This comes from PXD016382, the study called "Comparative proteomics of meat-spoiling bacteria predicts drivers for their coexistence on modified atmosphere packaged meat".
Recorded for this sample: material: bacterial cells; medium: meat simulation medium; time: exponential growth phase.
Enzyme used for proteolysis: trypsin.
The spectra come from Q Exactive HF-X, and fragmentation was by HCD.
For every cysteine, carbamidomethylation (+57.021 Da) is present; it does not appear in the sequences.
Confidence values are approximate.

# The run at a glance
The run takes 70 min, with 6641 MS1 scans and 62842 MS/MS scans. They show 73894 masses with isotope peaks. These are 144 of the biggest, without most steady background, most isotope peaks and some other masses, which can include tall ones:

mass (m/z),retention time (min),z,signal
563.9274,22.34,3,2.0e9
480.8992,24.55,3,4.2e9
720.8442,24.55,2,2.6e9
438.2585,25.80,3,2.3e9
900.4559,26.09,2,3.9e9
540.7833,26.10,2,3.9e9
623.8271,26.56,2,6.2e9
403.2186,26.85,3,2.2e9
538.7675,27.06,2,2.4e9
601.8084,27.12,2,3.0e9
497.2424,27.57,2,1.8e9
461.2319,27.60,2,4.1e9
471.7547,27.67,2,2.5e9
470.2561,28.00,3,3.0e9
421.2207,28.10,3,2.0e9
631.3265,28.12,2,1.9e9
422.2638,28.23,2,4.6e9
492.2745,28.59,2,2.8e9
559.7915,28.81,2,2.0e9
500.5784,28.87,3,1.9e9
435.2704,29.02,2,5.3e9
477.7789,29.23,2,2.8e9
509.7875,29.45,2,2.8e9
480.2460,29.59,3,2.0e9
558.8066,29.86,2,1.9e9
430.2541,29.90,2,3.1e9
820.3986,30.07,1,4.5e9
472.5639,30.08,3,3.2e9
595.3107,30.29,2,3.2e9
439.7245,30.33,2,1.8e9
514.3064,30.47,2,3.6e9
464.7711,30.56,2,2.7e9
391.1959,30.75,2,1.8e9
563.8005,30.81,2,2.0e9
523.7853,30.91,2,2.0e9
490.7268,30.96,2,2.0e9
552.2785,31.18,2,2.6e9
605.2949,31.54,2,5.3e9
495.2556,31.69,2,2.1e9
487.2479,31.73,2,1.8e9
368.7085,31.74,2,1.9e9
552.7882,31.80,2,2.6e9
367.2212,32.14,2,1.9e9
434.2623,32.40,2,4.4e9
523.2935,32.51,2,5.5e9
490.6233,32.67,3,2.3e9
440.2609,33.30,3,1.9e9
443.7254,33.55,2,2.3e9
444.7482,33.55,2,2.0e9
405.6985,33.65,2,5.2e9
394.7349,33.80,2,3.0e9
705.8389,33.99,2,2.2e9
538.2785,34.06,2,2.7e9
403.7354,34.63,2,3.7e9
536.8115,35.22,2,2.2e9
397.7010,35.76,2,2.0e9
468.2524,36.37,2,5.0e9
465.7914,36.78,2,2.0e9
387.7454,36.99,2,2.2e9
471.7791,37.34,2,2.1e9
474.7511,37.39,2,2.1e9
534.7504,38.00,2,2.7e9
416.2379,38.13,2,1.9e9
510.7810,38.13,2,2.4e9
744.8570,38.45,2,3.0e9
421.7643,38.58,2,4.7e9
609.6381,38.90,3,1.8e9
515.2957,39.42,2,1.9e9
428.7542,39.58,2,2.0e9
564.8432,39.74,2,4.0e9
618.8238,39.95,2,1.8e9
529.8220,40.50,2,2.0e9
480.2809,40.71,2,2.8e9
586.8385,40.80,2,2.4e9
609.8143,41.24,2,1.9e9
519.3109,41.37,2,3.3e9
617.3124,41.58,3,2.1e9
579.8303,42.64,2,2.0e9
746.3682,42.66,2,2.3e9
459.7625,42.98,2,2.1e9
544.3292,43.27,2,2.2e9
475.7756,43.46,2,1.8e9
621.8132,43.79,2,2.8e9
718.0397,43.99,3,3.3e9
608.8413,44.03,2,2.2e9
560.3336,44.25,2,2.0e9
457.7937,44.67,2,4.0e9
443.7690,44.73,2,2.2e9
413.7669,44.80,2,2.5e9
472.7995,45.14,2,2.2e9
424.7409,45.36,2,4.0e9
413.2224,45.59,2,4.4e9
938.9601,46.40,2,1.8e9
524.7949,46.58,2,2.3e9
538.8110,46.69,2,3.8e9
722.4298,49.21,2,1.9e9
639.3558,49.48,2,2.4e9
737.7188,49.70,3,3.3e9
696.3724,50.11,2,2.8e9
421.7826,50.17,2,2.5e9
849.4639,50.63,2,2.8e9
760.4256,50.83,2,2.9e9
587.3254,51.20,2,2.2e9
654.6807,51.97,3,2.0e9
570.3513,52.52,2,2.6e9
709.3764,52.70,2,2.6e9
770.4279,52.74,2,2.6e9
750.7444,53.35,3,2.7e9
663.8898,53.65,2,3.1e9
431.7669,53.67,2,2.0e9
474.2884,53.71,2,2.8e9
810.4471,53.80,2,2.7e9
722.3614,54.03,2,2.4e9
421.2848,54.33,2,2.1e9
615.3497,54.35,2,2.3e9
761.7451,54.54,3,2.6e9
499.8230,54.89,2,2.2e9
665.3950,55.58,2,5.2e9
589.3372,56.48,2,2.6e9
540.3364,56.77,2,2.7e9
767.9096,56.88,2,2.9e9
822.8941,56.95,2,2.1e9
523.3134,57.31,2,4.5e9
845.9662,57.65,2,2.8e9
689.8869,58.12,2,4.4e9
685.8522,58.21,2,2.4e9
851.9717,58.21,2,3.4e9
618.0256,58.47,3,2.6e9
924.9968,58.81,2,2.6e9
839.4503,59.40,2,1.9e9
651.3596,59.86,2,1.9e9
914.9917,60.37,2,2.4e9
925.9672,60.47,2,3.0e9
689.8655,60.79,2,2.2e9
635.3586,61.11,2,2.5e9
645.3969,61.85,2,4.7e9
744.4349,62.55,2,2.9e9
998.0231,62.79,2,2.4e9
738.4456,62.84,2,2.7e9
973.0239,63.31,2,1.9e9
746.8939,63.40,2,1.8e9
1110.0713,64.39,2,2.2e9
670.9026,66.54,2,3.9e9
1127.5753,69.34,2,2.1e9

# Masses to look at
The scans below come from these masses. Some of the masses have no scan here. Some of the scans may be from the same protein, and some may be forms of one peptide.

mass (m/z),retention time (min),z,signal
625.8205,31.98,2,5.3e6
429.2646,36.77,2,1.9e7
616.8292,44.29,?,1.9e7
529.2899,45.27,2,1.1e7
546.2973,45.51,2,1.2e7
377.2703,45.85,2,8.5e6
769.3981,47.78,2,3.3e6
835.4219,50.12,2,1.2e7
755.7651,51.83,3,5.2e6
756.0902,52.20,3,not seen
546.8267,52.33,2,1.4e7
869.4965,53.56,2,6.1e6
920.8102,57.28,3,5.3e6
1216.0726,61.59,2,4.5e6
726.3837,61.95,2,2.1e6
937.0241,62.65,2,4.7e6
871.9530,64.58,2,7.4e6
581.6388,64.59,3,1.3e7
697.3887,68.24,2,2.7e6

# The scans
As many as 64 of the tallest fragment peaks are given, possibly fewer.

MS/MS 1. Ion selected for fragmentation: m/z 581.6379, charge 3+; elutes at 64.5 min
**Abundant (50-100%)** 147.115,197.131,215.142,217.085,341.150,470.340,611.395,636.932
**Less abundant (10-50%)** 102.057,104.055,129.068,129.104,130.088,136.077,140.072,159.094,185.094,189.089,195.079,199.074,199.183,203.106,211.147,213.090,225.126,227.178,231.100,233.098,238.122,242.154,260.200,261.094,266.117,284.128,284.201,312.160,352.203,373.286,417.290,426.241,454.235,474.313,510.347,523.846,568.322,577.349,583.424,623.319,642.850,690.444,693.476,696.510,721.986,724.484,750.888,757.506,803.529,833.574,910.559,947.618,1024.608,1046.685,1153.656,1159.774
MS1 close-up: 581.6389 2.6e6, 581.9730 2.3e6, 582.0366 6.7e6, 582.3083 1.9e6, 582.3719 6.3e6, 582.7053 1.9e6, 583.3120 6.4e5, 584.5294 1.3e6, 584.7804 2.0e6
What each peak is: y(1) 147.115, y(2) 260.200, y(3) 373.286, y(4) 510.347, y(5) 611.395, y(6) 724.484, y(7) 910.559, y(8) 1024.608, y(9) 1153.656, y(10)²⁺ 642.850, y(12)²⁺ 750.888, y(1)-H2O 129.104, y(1)-NH3 130.088, y(9)-H2O²⁺ 568.322, b(2)-H2O 225.126, b(3)-H2O 312.160, a(1) 102.057, a(2) 215.142, ITH internal 352.203, imm M 104.055, imm W 159.094
Putative peptide: EISEMENWITHLLK 99%
Source protein: tRNA-dihydrouridine synthase (RAK27_12265, A0AAW9JUZ8)

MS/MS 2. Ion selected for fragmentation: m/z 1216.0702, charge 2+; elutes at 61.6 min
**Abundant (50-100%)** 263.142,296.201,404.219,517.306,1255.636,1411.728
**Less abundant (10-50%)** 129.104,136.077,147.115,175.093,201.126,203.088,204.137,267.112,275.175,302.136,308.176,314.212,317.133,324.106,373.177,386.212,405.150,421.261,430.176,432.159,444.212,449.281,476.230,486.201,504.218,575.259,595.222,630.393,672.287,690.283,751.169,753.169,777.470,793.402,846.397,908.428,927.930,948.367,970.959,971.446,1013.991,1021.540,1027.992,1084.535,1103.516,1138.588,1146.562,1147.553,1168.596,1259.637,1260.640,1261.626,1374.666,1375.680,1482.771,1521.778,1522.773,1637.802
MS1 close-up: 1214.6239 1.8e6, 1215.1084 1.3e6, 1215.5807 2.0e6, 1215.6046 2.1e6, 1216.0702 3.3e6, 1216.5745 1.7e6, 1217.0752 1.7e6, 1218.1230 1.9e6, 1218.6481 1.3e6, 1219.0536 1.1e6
What each peak is: y(1) 147.115, y(2) 204.137, y(3) 275.175, y(4) 404.219, y(5) 517.306, y(6) 630.393, y(9) 1021.540, y(10) 1168.596, y(11) 1255.636, y(13) 1411.728, y(14) 1482.771, b(2) 203.088, b(4) 405.150, b(5) 504.218, b(6) 575.259, b(7) 690.283, b(9) 948.367, y(1)-H2O 129.104, y(4)-H2O 386.212, a(2) 175.093, SDV internal 302.136, SDVA internal 373.177
Putative peptide: AMSDVADEEAGVSFDEFIIEAGK selected as M+1 99%
Source protein: 5'-methylthioadenosine/S-adenosylhomocysteine nucleosidase (mtnN, A0AAW9JX30)

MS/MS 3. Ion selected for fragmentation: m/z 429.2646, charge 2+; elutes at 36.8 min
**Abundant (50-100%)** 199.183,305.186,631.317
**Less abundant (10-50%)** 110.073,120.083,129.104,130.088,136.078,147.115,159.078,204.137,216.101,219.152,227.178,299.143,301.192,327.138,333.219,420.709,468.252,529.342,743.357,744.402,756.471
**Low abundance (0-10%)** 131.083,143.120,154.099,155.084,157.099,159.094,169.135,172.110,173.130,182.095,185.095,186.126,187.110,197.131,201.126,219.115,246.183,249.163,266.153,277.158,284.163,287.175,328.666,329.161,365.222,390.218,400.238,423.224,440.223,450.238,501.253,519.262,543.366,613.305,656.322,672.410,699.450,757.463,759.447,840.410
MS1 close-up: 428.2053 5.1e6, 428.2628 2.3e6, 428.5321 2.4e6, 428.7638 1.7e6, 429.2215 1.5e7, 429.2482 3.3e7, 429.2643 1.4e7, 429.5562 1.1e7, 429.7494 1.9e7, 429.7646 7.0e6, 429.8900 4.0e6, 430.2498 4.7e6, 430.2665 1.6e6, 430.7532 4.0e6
What each peak is: y(1) 147.115, y(2) 246.183, y(3) 333.219, y(5) 529.342, y(7) 699.450, y(8) 756.471, b(2) 159.078, b(3) 216.101, y(1)-H2O 129.104, y(1)-NH3 130.088, a(2) 131.083
Putative peptide: TGGIPVSVK 99%
Source protein: tRNA-dihydrouridine synthase (RAK27_12265, A0AAW9JUZ8)
Likely interfering peptide: ILYYTGK, 2+, precursor 429.25. Ions: y(2) 204.137, b(2) 227.178, y(3) 305.186, y(4) 468.252, y(5) 631.317, y(6) 744.402

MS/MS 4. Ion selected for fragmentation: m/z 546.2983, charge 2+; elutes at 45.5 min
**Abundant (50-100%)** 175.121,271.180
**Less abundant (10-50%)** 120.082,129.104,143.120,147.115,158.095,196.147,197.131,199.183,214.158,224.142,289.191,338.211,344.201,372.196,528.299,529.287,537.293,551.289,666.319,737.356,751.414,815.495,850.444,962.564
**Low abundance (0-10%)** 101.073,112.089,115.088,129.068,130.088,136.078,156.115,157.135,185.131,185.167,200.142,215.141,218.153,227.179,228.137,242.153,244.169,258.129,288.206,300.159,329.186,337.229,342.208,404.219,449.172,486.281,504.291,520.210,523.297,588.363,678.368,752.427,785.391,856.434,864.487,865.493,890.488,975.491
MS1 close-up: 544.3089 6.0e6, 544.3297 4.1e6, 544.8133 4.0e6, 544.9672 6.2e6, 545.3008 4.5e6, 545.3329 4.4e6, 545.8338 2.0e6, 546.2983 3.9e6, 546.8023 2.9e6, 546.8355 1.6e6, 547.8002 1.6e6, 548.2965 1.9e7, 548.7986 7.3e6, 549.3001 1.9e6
What each peak is: y(1) 147.115, y(2) 218.153, y(3) 289.191, y(4) 404.219, y(5) 551.289, y(6) 666.319, y(7) 737.356, y(8) 850.444, b(2) 242.153, y(1)-H2O 129.104, y(1)-NH3 130.088, y(2)-H2O 200.142, y(3)-H2O 271.180, b(2)-H2O 224.142, b(3)-H2O 337.229, b(3)-NH3 338.211, b(5)-H2O 523.297, b(7)-H2O 785.391, b(8)-H2O 856.434, a(1) 101.073, a(2) 214.158, prec-H2O²⁺ 537.293, LAD internal 300.159, ADFD internal 449.172, imm F 120.082
Putative peptide: QILADFDAAK 99%
Source protein: tRNA-dihydrouridine synthase (RAK27_12265, A0AAW9JUZ8)

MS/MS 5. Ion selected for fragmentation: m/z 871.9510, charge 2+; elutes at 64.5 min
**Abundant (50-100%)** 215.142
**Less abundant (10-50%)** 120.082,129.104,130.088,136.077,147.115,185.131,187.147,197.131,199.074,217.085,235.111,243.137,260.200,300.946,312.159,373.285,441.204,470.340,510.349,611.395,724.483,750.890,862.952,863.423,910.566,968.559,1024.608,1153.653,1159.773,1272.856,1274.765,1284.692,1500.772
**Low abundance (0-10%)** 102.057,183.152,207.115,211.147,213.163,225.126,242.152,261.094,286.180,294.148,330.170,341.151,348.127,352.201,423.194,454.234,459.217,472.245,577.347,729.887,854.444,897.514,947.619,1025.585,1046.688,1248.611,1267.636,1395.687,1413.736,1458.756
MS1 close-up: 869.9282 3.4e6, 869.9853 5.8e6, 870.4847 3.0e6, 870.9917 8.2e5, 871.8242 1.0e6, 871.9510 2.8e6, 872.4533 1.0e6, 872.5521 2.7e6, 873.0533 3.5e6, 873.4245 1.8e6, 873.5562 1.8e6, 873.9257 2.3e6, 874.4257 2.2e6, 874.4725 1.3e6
The same neutral mass as scan 1, at another charge and at about the same time. Shared peaks include scan 1's y(3), y(4), y(5), y(6), y(7), y(8), y(9) and y(12)²⁺.
What each peak is: y(1) 147.115, y(2) 260.200, y(3) 373.285, y(4) 510.349, y(5) 611.395, y(6) 724.483, y(7) 910.566, y(8) 1024.608, y(9) 1153.653, y(10) 1284.692, y(11) 1413.736, y(12) 1500.772, y(12)²⁺ 750.890, b(2) 243.137, b(3) 330.170, b(4) 459.217, y(1)-H2O 129.104, y(1)-NH3 130.088, b(2)-H2O 225.126, b(3)-H2O 312.159, b(4)-H2O 441.204, a(1) 102.057, a(2) 215.142, prec-H2O²⁺ 862.952, SE-H2O internal 199.074, SE internal 217.085, EM internal 261.094, SEM internal 348.127, ITH internal 352.201
Putative peptide: EISEMENWITHLLK 99%
Source protein: tRNA-dihydrouridine synthase (RAK27_12265, A0AAW9JUZ8)

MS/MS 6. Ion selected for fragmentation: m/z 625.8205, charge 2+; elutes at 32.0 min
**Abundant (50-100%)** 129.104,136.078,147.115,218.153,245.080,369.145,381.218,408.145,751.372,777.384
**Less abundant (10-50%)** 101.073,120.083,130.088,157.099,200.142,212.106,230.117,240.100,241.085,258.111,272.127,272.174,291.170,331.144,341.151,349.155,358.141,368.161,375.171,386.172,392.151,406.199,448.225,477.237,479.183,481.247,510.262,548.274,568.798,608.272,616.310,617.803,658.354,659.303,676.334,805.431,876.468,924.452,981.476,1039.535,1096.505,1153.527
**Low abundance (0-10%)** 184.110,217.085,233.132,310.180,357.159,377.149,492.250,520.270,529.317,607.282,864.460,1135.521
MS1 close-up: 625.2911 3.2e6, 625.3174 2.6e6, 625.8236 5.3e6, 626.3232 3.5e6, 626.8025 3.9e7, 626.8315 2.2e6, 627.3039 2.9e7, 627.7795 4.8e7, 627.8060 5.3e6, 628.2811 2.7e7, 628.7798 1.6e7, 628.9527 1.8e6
What each peak is: y(2) 272.174, y(4) 529.317, y(5) 658.354, y(6) 805.431, y(7) 876.468, y(8) 1039.535, y(8)²⁺ 520.270, y(9)²⁺ 568.798, b(2) 212.106, b(3) 375.171, b(3)-H2O 357.159, b(3)-NH3 358.141, a(2) 184.110, imm F 120.083, imm Y 136.078
Putative peptide: NPYAFEKEPR 99%
Source protein: tRNA-dihydrouridine synthase (RAK27_12265, A0AAW9JUZ8)
Likely interfering peptide: VGDGFTQAADGSK, 2+, precursor 626.80. Ions: y(1) 147.115, b(2) 157.099, b(3) 272.127, y(3) 291.170, y(4) 406.199, y(5) 477.237, y(6) 548.274, y(7) 676.334, y(8) 777.384, y(9) 924.452, y(10) 981.476, y(11) 1096.505, y(12) 1153.527

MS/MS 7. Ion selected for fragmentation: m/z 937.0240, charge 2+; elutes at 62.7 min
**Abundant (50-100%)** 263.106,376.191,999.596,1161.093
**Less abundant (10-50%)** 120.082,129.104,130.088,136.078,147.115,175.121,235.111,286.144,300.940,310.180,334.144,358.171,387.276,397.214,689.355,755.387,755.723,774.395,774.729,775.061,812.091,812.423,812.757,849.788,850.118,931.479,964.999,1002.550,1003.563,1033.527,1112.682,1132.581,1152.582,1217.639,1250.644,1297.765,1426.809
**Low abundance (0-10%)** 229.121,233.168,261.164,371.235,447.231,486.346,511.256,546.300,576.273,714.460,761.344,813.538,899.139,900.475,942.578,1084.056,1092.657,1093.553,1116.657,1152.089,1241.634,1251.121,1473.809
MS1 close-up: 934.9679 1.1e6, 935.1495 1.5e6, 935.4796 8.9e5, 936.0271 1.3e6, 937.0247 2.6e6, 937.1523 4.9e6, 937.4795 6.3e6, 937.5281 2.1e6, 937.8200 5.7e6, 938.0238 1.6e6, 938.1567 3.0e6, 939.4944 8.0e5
What each peak is: y(1) 175.121, y(3) 387.276, y(4) 486.346, y(6) 714.460, y(8) 942.578, y(9) 999.596, y(10) 1112.682, y(12) 1297.765, y(13) 1426.809, b(3) 334.144, b(4) 447.231, b(5) 576.273, GEV internal 286.144, DFI internal 376.191, imm F 120.082
Putative peptide: ADFIEGQIGEVEVVLVR 99%
Source protein: 5'-methylthioadenosine/S-adenosylhomocysteine nucleosidase (mtnN, A0AAW9JX30)

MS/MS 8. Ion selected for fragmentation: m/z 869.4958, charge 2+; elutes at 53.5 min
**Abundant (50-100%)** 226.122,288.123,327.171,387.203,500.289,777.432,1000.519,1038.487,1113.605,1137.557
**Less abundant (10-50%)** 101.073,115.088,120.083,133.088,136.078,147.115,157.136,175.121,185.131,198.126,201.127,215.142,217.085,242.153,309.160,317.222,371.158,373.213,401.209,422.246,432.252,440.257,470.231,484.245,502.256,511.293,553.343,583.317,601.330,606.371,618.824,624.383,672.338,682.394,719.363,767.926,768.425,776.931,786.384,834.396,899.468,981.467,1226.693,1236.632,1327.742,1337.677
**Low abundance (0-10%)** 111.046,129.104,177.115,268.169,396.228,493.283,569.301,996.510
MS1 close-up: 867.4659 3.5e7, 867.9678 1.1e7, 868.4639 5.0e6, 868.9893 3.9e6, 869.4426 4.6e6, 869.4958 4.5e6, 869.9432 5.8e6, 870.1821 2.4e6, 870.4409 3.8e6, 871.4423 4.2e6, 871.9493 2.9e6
What each peak is: y(1) 175.121, y(3) 387.203, y(4) 500.289, y(6) 672.338, y(7) 786.384, y(8) 899.468, y(9) 1000.519, y(10) 1113.605, y(11) 1226.693, y(12) 1327.742, y(14)²⁺ 776.931, b(2) 185.131, b(5) 511.293, b(6) 624.383, y(14)-H2O²⁺ 767.926, b(5)-H2O 493.283, b(6)-H2O 606.371, a(2) 157.136, PQT-H2O internal 309.160, PQT internal 327.171, PQTL internal 440.257, PQTLI internal 553.343, imm Q 101.073, y(14)-H2O²⁺ isotope 768.425, y(14)²⁺ isotope 777.432
Putative peptide: IAPQTLITINGDIPDR selected as M+1 99%
Source protein: tRNA-dihydrouridine synthase (RAK27_12265, A0AAW9JUZ8)

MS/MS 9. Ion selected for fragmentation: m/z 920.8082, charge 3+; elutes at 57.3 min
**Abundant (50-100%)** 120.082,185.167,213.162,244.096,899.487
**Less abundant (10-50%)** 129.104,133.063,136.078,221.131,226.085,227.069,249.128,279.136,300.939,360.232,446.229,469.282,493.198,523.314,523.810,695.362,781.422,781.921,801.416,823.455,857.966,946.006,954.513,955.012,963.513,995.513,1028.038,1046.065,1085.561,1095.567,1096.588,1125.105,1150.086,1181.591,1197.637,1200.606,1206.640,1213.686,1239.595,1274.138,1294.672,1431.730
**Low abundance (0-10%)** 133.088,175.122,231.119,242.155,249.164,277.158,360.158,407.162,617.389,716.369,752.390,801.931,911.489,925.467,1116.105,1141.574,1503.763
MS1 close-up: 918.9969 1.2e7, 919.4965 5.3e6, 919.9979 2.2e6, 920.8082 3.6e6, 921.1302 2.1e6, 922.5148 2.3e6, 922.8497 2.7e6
What each peak is: y(1) 175.122, y(5) 695.362, y(6) 823.455, y(8) 995.513, y(9) 1181.591, y(10) 1294.672, y(11) 1431.730, y(11)²⁺ 716.369, y(13)²⁺ 801.416, y(15)²⁺ 899.487, y(16)²⁺ 963.513, y(17)²⁺ 1028.038, y(18)²⁺ 1085.561, y(19)²⁺ 1150.086, y(20)²⁺ 1200.606, y(21)²⁺ 1274.138, b(2) 213.162, b(3) 360.232, b(16)²⁺ 911.489, y(16)-H2O²⁺ 954.513, y(16)-NH3²⁺ 955.012, b(10)-NH3 1141.574, b(14)-NH3²⁺ 781.422, a(2) 185.167, FT-CO internal 221.131, FT internal 249.128, FTED internal 493.198, PVVAHI internal 617.389, imm F 120.082, b(14)-NH3²⁺ isotope 781.921
Putative peptide: LVFTEDEQPVVAHIWGDKPEFFR selected as M+1 99%
Source protein: tRNA-dihydrouridine synthase (RAK27_12265, A0AAW9JUZ8)

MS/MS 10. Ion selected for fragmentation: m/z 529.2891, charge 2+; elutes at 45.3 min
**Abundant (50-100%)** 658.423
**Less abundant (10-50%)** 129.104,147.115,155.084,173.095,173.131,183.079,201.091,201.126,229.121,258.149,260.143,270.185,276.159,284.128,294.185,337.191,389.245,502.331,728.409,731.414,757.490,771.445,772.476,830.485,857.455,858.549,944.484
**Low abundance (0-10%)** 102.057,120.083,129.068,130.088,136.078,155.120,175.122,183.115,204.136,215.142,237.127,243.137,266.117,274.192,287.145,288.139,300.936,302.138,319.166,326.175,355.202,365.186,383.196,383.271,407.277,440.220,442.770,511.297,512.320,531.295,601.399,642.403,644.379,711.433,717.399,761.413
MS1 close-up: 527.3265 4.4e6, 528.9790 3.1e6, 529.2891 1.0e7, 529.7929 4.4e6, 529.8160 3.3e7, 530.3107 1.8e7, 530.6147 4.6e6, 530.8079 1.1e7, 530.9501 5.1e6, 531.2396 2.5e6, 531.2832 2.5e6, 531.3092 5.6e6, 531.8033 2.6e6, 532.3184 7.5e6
What each peak is: y(1) 147.115, y(2) 294.185, y(6) 728.409, y(7) 857.455, y(8) 944.484, b(2) 201.126, y(1)-H2O 129.104, y(1)-NH3 130.088, b(2)-H2O 183.115, a(2) 173.131, imm E 102.057, imm F 120.083, imm Y 136.078
Putative peptide: ISEGTYLFK 99%
Source protein: ABC transporter ATP-binding protein (RAK27_06600, A0AAW9JS26)

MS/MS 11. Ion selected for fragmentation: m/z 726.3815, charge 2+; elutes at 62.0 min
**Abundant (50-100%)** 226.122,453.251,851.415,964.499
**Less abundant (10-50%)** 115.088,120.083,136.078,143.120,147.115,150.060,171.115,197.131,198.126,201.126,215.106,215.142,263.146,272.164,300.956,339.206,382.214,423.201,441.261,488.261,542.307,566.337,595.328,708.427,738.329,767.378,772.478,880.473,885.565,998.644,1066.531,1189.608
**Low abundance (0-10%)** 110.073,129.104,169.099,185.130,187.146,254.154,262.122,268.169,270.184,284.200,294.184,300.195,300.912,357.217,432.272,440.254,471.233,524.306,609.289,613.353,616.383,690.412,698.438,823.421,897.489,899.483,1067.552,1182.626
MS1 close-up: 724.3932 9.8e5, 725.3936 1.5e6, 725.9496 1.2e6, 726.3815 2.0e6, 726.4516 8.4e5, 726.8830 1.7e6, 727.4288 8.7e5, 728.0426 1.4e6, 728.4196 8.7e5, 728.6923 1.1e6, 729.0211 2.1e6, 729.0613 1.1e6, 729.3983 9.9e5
What each peak is: y(1) 150.060, y(2) 263.146, y(4) 488.261, b(2) 215.106, b(4) 423.201, b(5) 609.289, b(6) 738.329, b(7) 851.415, b(8) 964.499, b(10) 1189.608, y(4)-NH3 471.233, a(7) 823.421, IPQ internal 339.206, WEII internal 542.307, imm H 110.073
Putative peptide: VDAHWEIIPQIM 99%
Source protein: tRNA-dihydrouridine synthase (RAK27_12265, A0AAW9JUZ8)

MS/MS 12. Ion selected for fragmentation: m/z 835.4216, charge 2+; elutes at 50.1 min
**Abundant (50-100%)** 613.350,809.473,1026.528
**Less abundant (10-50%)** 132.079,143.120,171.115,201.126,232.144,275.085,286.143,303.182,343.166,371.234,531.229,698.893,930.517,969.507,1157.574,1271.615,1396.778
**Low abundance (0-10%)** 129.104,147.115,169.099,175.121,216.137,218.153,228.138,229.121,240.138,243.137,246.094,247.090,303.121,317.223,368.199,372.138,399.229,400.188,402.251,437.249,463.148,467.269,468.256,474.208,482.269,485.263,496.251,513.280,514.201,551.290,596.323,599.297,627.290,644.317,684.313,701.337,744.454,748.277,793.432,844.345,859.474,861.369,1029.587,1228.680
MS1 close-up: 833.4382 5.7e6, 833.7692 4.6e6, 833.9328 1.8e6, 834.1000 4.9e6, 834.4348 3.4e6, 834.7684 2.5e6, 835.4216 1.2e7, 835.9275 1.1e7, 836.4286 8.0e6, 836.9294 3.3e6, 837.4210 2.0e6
What each peak is: y(1) 175.121, y(2) 232.144, y(3) 303.182, y(4) 402.251, y(6) 613.350, y(8) 809.473, y(9) 969.507, y(10) 1026.528, y(11) 1157.574, y(12) 1271.615, b(2) 171.115, b(3) 286.143, b(4) 399.229, b(6) 644.317, b(7) 701.337, b(8) 861.369, y(6)-NH3 596.323, b(5)-NH3 496.251, b(6)-NH3 627.290, b(7)-NH3 684.313, b(8)-NH3 844.345, a(2) 143.120, a(4) 371.234, ID-CO internal 201.126, IN internal 228.138, ID internal 229.121, NM internal 246.094, DIN internal 343.166, NMGC internal 463.148, DINM internal 474.208
Putative peptide: GIDINMGCPVPNVAGR 99%
Source protein: tRNA-dihydrouridine synthase (RAK27_12265, A0AAW9JUZ8)
Likely interfering peptide: NCPAAQVADWQIVAK, 2+, precursor 835.93. Ions: y(1) 147.115, y(2) 218.153, b(2) 275.085, y(3) 317.223, b(3) 372.138, y(6) 744.454, y(7) 859.474, y(8) 930.517, y(9) 1029.587, y(11) 1228.680, y(13) 1396.778

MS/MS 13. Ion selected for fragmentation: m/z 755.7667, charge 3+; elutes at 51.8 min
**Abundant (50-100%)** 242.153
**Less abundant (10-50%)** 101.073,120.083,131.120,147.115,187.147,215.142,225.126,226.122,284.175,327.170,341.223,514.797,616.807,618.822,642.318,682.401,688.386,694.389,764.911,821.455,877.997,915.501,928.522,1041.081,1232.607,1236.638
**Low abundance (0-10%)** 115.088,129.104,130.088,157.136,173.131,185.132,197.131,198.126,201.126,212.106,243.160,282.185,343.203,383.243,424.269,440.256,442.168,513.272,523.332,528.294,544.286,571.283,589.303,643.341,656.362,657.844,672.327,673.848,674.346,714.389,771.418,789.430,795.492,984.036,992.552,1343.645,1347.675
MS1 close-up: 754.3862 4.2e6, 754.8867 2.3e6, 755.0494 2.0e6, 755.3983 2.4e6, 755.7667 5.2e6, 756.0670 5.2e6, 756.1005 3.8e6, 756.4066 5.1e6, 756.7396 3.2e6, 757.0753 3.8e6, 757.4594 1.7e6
What each peak is: y(1) 147.115, y(8) 915.501, y(9)²⁺ 514.797, y(12)²⁺ 657.844, y(13)²⁺ 714.389, y(14)²⁺ 764.911, y(15)²⁺ 821.455, y(16)²⁺ 877.997, y(17)²⁺ 928.522, y(18)²⁺ 992.552, y(19)²⁺ 1041.081, y(19)³⁺ 694.389, b(2) 185.132, b(3) 282.185, y(1)-H2O 129.104, y(1)-NH3 130.088, y(4)-NH3²⁺ 201.126, y(18)-NH3²⁺ 984.036, a(2) 157.136, PQT internal 327.170, QTL internal 343.203, PQTL internal 440.256, imm Q 101.073
Putative peptide: IAPQTLITINGDIPDRETGLK 99%
Source protein: tRNA-dihydrouridine synthase (RAK27_12265, A0AAW9JUZ8)
Likely interfering peptide: LQVTVM(ox)TIQPNDDIGLEVHK, 3+, precursor 756.07. Ions: b(2) 242.153, y(2) 284.175, b(3) 341.223, y(3) 383.243, y(6) 682.401, b(7) 789.430, y(11) 1236.638

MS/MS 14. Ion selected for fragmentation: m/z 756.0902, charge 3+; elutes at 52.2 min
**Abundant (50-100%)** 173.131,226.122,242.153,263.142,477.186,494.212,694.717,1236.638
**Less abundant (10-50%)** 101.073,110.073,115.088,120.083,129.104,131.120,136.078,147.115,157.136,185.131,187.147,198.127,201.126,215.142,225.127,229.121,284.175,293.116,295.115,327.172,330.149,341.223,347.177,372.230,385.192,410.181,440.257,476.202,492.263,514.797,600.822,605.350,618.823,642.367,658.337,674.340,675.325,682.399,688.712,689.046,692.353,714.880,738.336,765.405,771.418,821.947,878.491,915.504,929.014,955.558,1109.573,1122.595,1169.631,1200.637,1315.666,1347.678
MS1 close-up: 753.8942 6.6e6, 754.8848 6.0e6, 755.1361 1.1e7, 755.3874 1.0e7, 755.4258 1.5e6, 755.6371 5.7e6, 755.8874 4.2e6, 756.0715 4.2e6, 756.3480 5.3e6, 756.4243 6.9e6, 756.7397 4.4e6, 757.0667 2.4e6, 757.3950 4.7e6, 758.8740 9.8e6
Compared with scan 13, the neutral mass is about 0.97 Da heavier. Shared peaks include scan 13's b(2), y(1), y(8) and y(9)²⁺. Moved by the same mass, divided by the ion's charge: that scan's y(12)²⁺ to 658.337, y(13)²⁺ to 714.880, y(14)²⁺ to 765.405, y(15)²⁺ to 821.947, y(16)²⁺ to 878.491.
What each peak is: y(1) 147.115, y(8) 915.504, y(9)²⁺ 514.797, y(11) 1200.637, y(11)²⁺ 600.822, y(12) 1315.666, y(12)²⁺ 658.337, y(13)²⁺ 714.880, y(14)²⁺ 765.405, y(15)²⁺ 821.947, y(16)²⁺ 878.491, y(17)²⁺ 929.014, y(19)³⁺ 694.717, b(2) 185.131, y(1)-H2O 129.104, y(4)-NH3²⁺ 201.126, a(2) 157.136, imm Q 101.073
Putative peptide: IAPQTLITIN(deam)GDIPDRETGLK 99%
Source protein: tRNA-dihydrouridine synthase (RAK27_12265, A0AAW9JUZ8)

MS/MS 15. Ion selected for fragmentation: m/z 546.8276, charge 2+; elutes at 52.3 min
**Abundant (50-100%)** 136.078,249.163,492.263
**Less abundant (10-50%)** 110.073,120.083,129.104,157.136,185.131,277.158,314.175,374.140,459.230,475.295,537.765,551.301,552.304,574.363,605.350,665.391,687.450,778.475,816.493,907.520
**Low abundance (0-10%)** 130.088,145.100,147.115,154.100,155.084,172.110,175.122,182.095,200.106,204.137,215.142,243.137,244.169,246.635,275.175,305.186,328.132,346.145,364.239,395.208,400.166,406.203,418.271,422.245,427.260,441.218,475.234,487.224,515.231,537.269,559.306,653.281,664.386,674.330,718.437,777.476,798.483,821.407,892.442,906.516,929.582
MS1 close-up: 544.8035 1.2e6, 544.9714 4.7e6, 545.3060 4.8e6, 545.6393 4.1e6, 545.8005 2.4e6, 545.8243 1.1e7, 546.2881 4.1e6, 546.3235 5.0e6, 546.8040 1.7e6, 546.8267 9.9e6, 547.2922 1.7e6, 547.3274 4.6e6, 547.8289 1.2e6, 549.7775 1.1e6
What each peak is: y(1) 147.115, y(3) 305.186, y(4) 418.271, y(5) 475.295, y(6) 574.363, y(7) 687.450, y(8) 816.493, y(9) 929.582, b(2) 277.158, b(3) 406.203, y(1)-H2O 129.104, y(1)-NH3 130.088, y(8)-H2O 798.483, a(2) 249.163, imm Y 136.078
Putative peptide: YLELVGLGTK 99%
Source protein: ABC transporter ATP-binding protein (RAK27_06600, A0AAW9JS26)
Likely interfering peptide: ALELIGVGYR, 2+, precursor 545.82. Ions: y(1) 175.122, b(2) 185.131, b(3) 314.175, y(3) 395.208, b(4) 427.260, y(5) 551.301, y(6) 664.386, y(7) 777.476, y(8) 906.516

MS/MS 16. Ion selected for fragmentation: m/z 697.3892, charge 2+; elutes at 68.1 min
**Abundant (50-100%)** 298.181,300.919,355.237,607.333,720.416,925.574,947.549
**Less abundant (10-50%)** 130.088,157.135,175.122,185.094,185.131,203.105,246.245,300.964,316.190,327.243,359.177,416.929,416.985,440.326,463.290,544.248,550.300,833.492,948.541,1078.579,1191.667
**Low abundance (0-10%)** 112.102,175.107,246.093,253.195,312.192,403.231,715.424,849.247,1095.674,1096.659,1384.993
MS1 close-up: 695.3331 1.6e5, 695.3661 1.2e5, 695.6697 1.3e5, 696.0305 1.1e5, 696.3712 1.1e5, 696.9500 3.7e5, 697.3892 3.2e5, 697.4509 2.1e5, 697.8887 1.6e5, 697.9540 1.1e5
What each peak is: y(1) 175.122, y(3) 403.231, y(4) 550.300, y(5) 607.333, y(6) 720.416, y(7) 833.492, y(8) 947.549, y(9) 1078.579, y(10) 1191.667, b(2) 203.105, b(3) 316.190, b(2)-H2O 185.094, b(3)-H2O 298.181, b(5)-NH3 544.248, a(2) 175.107, MN internal 246.093, LMN internal 359.177
Putative peptide: TTLMNIIGFLDR 99%
Source protein: ABC transporter ATP-binding protein (RAK27_06600, A0AAW9JS26)

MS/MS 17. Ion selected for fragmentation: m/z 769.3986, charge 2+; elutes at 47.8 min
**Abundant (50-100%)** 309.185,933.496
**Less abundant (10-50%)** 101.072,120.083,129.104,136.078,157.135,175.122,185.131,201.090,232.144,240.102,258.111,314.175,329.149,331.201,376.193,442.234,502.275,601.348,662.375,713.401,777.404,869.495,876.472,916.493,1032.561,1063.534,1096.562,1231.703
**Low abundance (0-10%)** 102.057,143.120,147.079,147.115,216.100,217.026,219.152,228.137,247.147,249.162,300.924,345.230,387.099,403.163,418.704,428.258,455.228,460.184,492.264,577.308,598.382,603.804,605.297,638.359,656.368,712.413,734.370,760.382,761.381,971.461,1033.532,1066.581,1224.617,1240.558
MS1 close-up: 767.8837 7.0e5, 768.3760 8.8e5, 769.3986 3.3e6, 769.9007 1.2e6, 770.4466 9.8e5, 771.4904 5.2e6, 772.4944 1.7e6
What each peak is: y(1) 175.122, y(2) 232.144, y(3) 345.230, y(4) 492.264, y(6) 662.375, y(7) 777.404, y(8) 876.472, y(9) 933.496, y(10) 1096.562, y(11) 1224.617, b(2) 185.131, b(3) 314.175, b(4) 442.234, b(5) 605.297, y(7)-CH4SO 713.401, y(9)-CH4SO 869.495, y(10)-CH4SO 1032.561, y(11)-H2O²⁺ 603.804, a(2) 157.135, a(5) 577.308, AEQ internal 329.149, imm Q 101.072, imm E 102.057, imm Y 136.078
Putative peptide: LAEQYGVDGIM(ox)IGR 99%
Source protein: tRNA-dihydrouridine synthase (RAK27_12265, A0AAW9JUZ8)

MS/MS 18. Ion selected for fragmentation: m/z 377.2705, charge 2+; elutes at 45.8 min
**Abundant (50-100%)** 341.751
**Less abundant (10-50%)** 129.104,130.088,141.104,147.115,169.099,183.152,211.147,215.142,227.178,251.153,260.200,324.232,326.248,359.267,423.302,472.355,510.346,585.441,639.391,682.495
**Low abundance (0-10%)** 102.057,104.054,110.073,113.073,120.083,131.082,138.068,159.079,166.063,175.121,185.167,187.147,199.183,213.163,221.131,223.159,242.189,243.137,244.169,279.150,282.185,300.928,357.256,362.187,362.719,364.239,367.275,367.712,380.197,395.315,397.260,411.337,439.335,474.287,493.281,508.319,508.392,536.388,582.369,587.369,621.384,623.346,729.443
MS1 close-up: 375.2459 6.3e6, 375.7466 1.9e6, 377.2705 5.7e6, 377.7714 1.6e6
What each peak is: y(1) 147.115, y(2) 260.200, y(3) 359.267, y(4) 472.355, y(5) 585.441, y(6) 682.495, y(6)²⁺ 341.751, b(2) 169.099, b(3) 282.185, y(1)-H2O 129.104, y(1)-NH3 130.088, y(2)-H2O 242.189, a(2) 141.104, PL-CO internal 183.152, IV-CO internal 185.167, LI-CO internal 199.183, PL internal 211.147, IV internal 213.163, LI internal 227.178, PLI internal 324.232, LIV internal 326.248, PLIV internal 423.302, LIVL internal 439.335, PLIVL internal 536.388
Putative peptide: APLIVLK 99%
Source protein: ABC transporter ATP-binding protein (RAK27_06600, A0AAW9JS26)

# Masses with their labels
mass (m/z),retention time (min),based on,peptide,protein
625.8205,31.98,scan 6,NPYAFEKEPR,tRNA-dihydrouridine synthase (A0AAW9JUZ8)
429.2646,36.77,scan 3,TGGIPVSVK,tRNA-dihydrouridine synthase (A0AAW9JUZ8)
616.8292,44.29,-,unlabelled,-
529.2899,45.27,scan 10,ISEGTYLFK,ABC transporter ATP-binding protein (A0AAW9JS26)
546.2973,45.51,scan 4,QILADFDAAK,tRNA-dihydrouridine synthase (A0AAW9JUZ8)
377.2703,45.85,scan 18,APLIVLK,ABC transporter ATP-binding protein (A0AAW9JS26)
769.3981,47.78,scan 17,LAEQYGVDGIM(ox)IGR,tRNA-dihydrouridine synthase (A0AAW9JUZ8)
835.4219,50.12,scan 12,GIDINMGCPVPNVAGR,tRNA-dihydrouridine synthase (A0AAW9JUZ8)
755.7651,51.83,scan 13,IAPQTLITINGDIPDRETGLK,tRNA-dihydrouridine synthase (A0AAW9JUZ8)
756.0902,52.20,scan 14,IAPQTLITIN(deam)GDIPDRETGLK,tRNA-dihydrouridine synthase (A0AAW9JUZ8)
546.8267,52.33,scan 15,YLELVGLGTK,ABC transporter ATP-binding protein (A0AAW9JS26)
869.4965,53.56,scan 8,IAPQTLITINGDIPDR selected as M+1,tRNA-dihydrouridine synthase (A0AAW9JUZ8)
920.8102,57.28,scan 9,LVFTEDEQPVVAHIWGDKPEFFR selected as M+1,tRNA-dihydrouridine synthase (A0AAW9JUZ8)
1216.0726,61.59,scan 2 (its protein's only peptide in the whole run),AMSDVADEEAGVSFDEFIIEAGK selected as M+1,mtnN (rests on one peptide)
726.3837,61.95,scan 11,VDAHWEIIPQIM,tRNA-dihydrouridine synthase (A0AAW9JUZ8)
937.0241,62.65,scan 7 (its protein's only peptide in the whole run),ADFIEGQIGEVEVVLVR,mtnN (rests on one peptide)
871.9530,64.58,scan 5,EISEMENWITHLLK,tRNA-dihydrouridine synthase (A0AAW9JUZ8)
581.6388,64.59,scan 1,EISEMENWITHLLK,tRNA-dihydrouridine synthase (A0AAW9JUZ8)
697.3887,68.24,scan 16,TTLMNIIGFLDR,ABC transporter ATP-binding protein (A0AAW9JS26)

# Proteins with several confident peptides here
- Scans 1, 3, 4, 5, 6, 8, 9, 11, 12, 13, 14 and 17: 10 peptides of tRNA-dihydrouridine synthase (RAK27_12265, A0AAW9JUZ8). These scans cover residues 63-85, 98-113, 135-143, 150-163, 182-193, 199-233, 238-247 and 311-320 of its 327 residues.
- Scans 2 and 7: 2 peptides of 5'-methylthioadenosine/S-adenosylhomocysteine nucleosidase (mtnN, A0AAW9JX30). These scans cover residues 31-47 and 194-216 of its 230 residues.
- Scans 10, 15, 16 and 18: 4 peptides of ABC transporter ATP-binding protein (RAK27_06600, A0AAW9JS26). These scans cover residues 8-14, 54-74 and 135-144 of its 235 residues.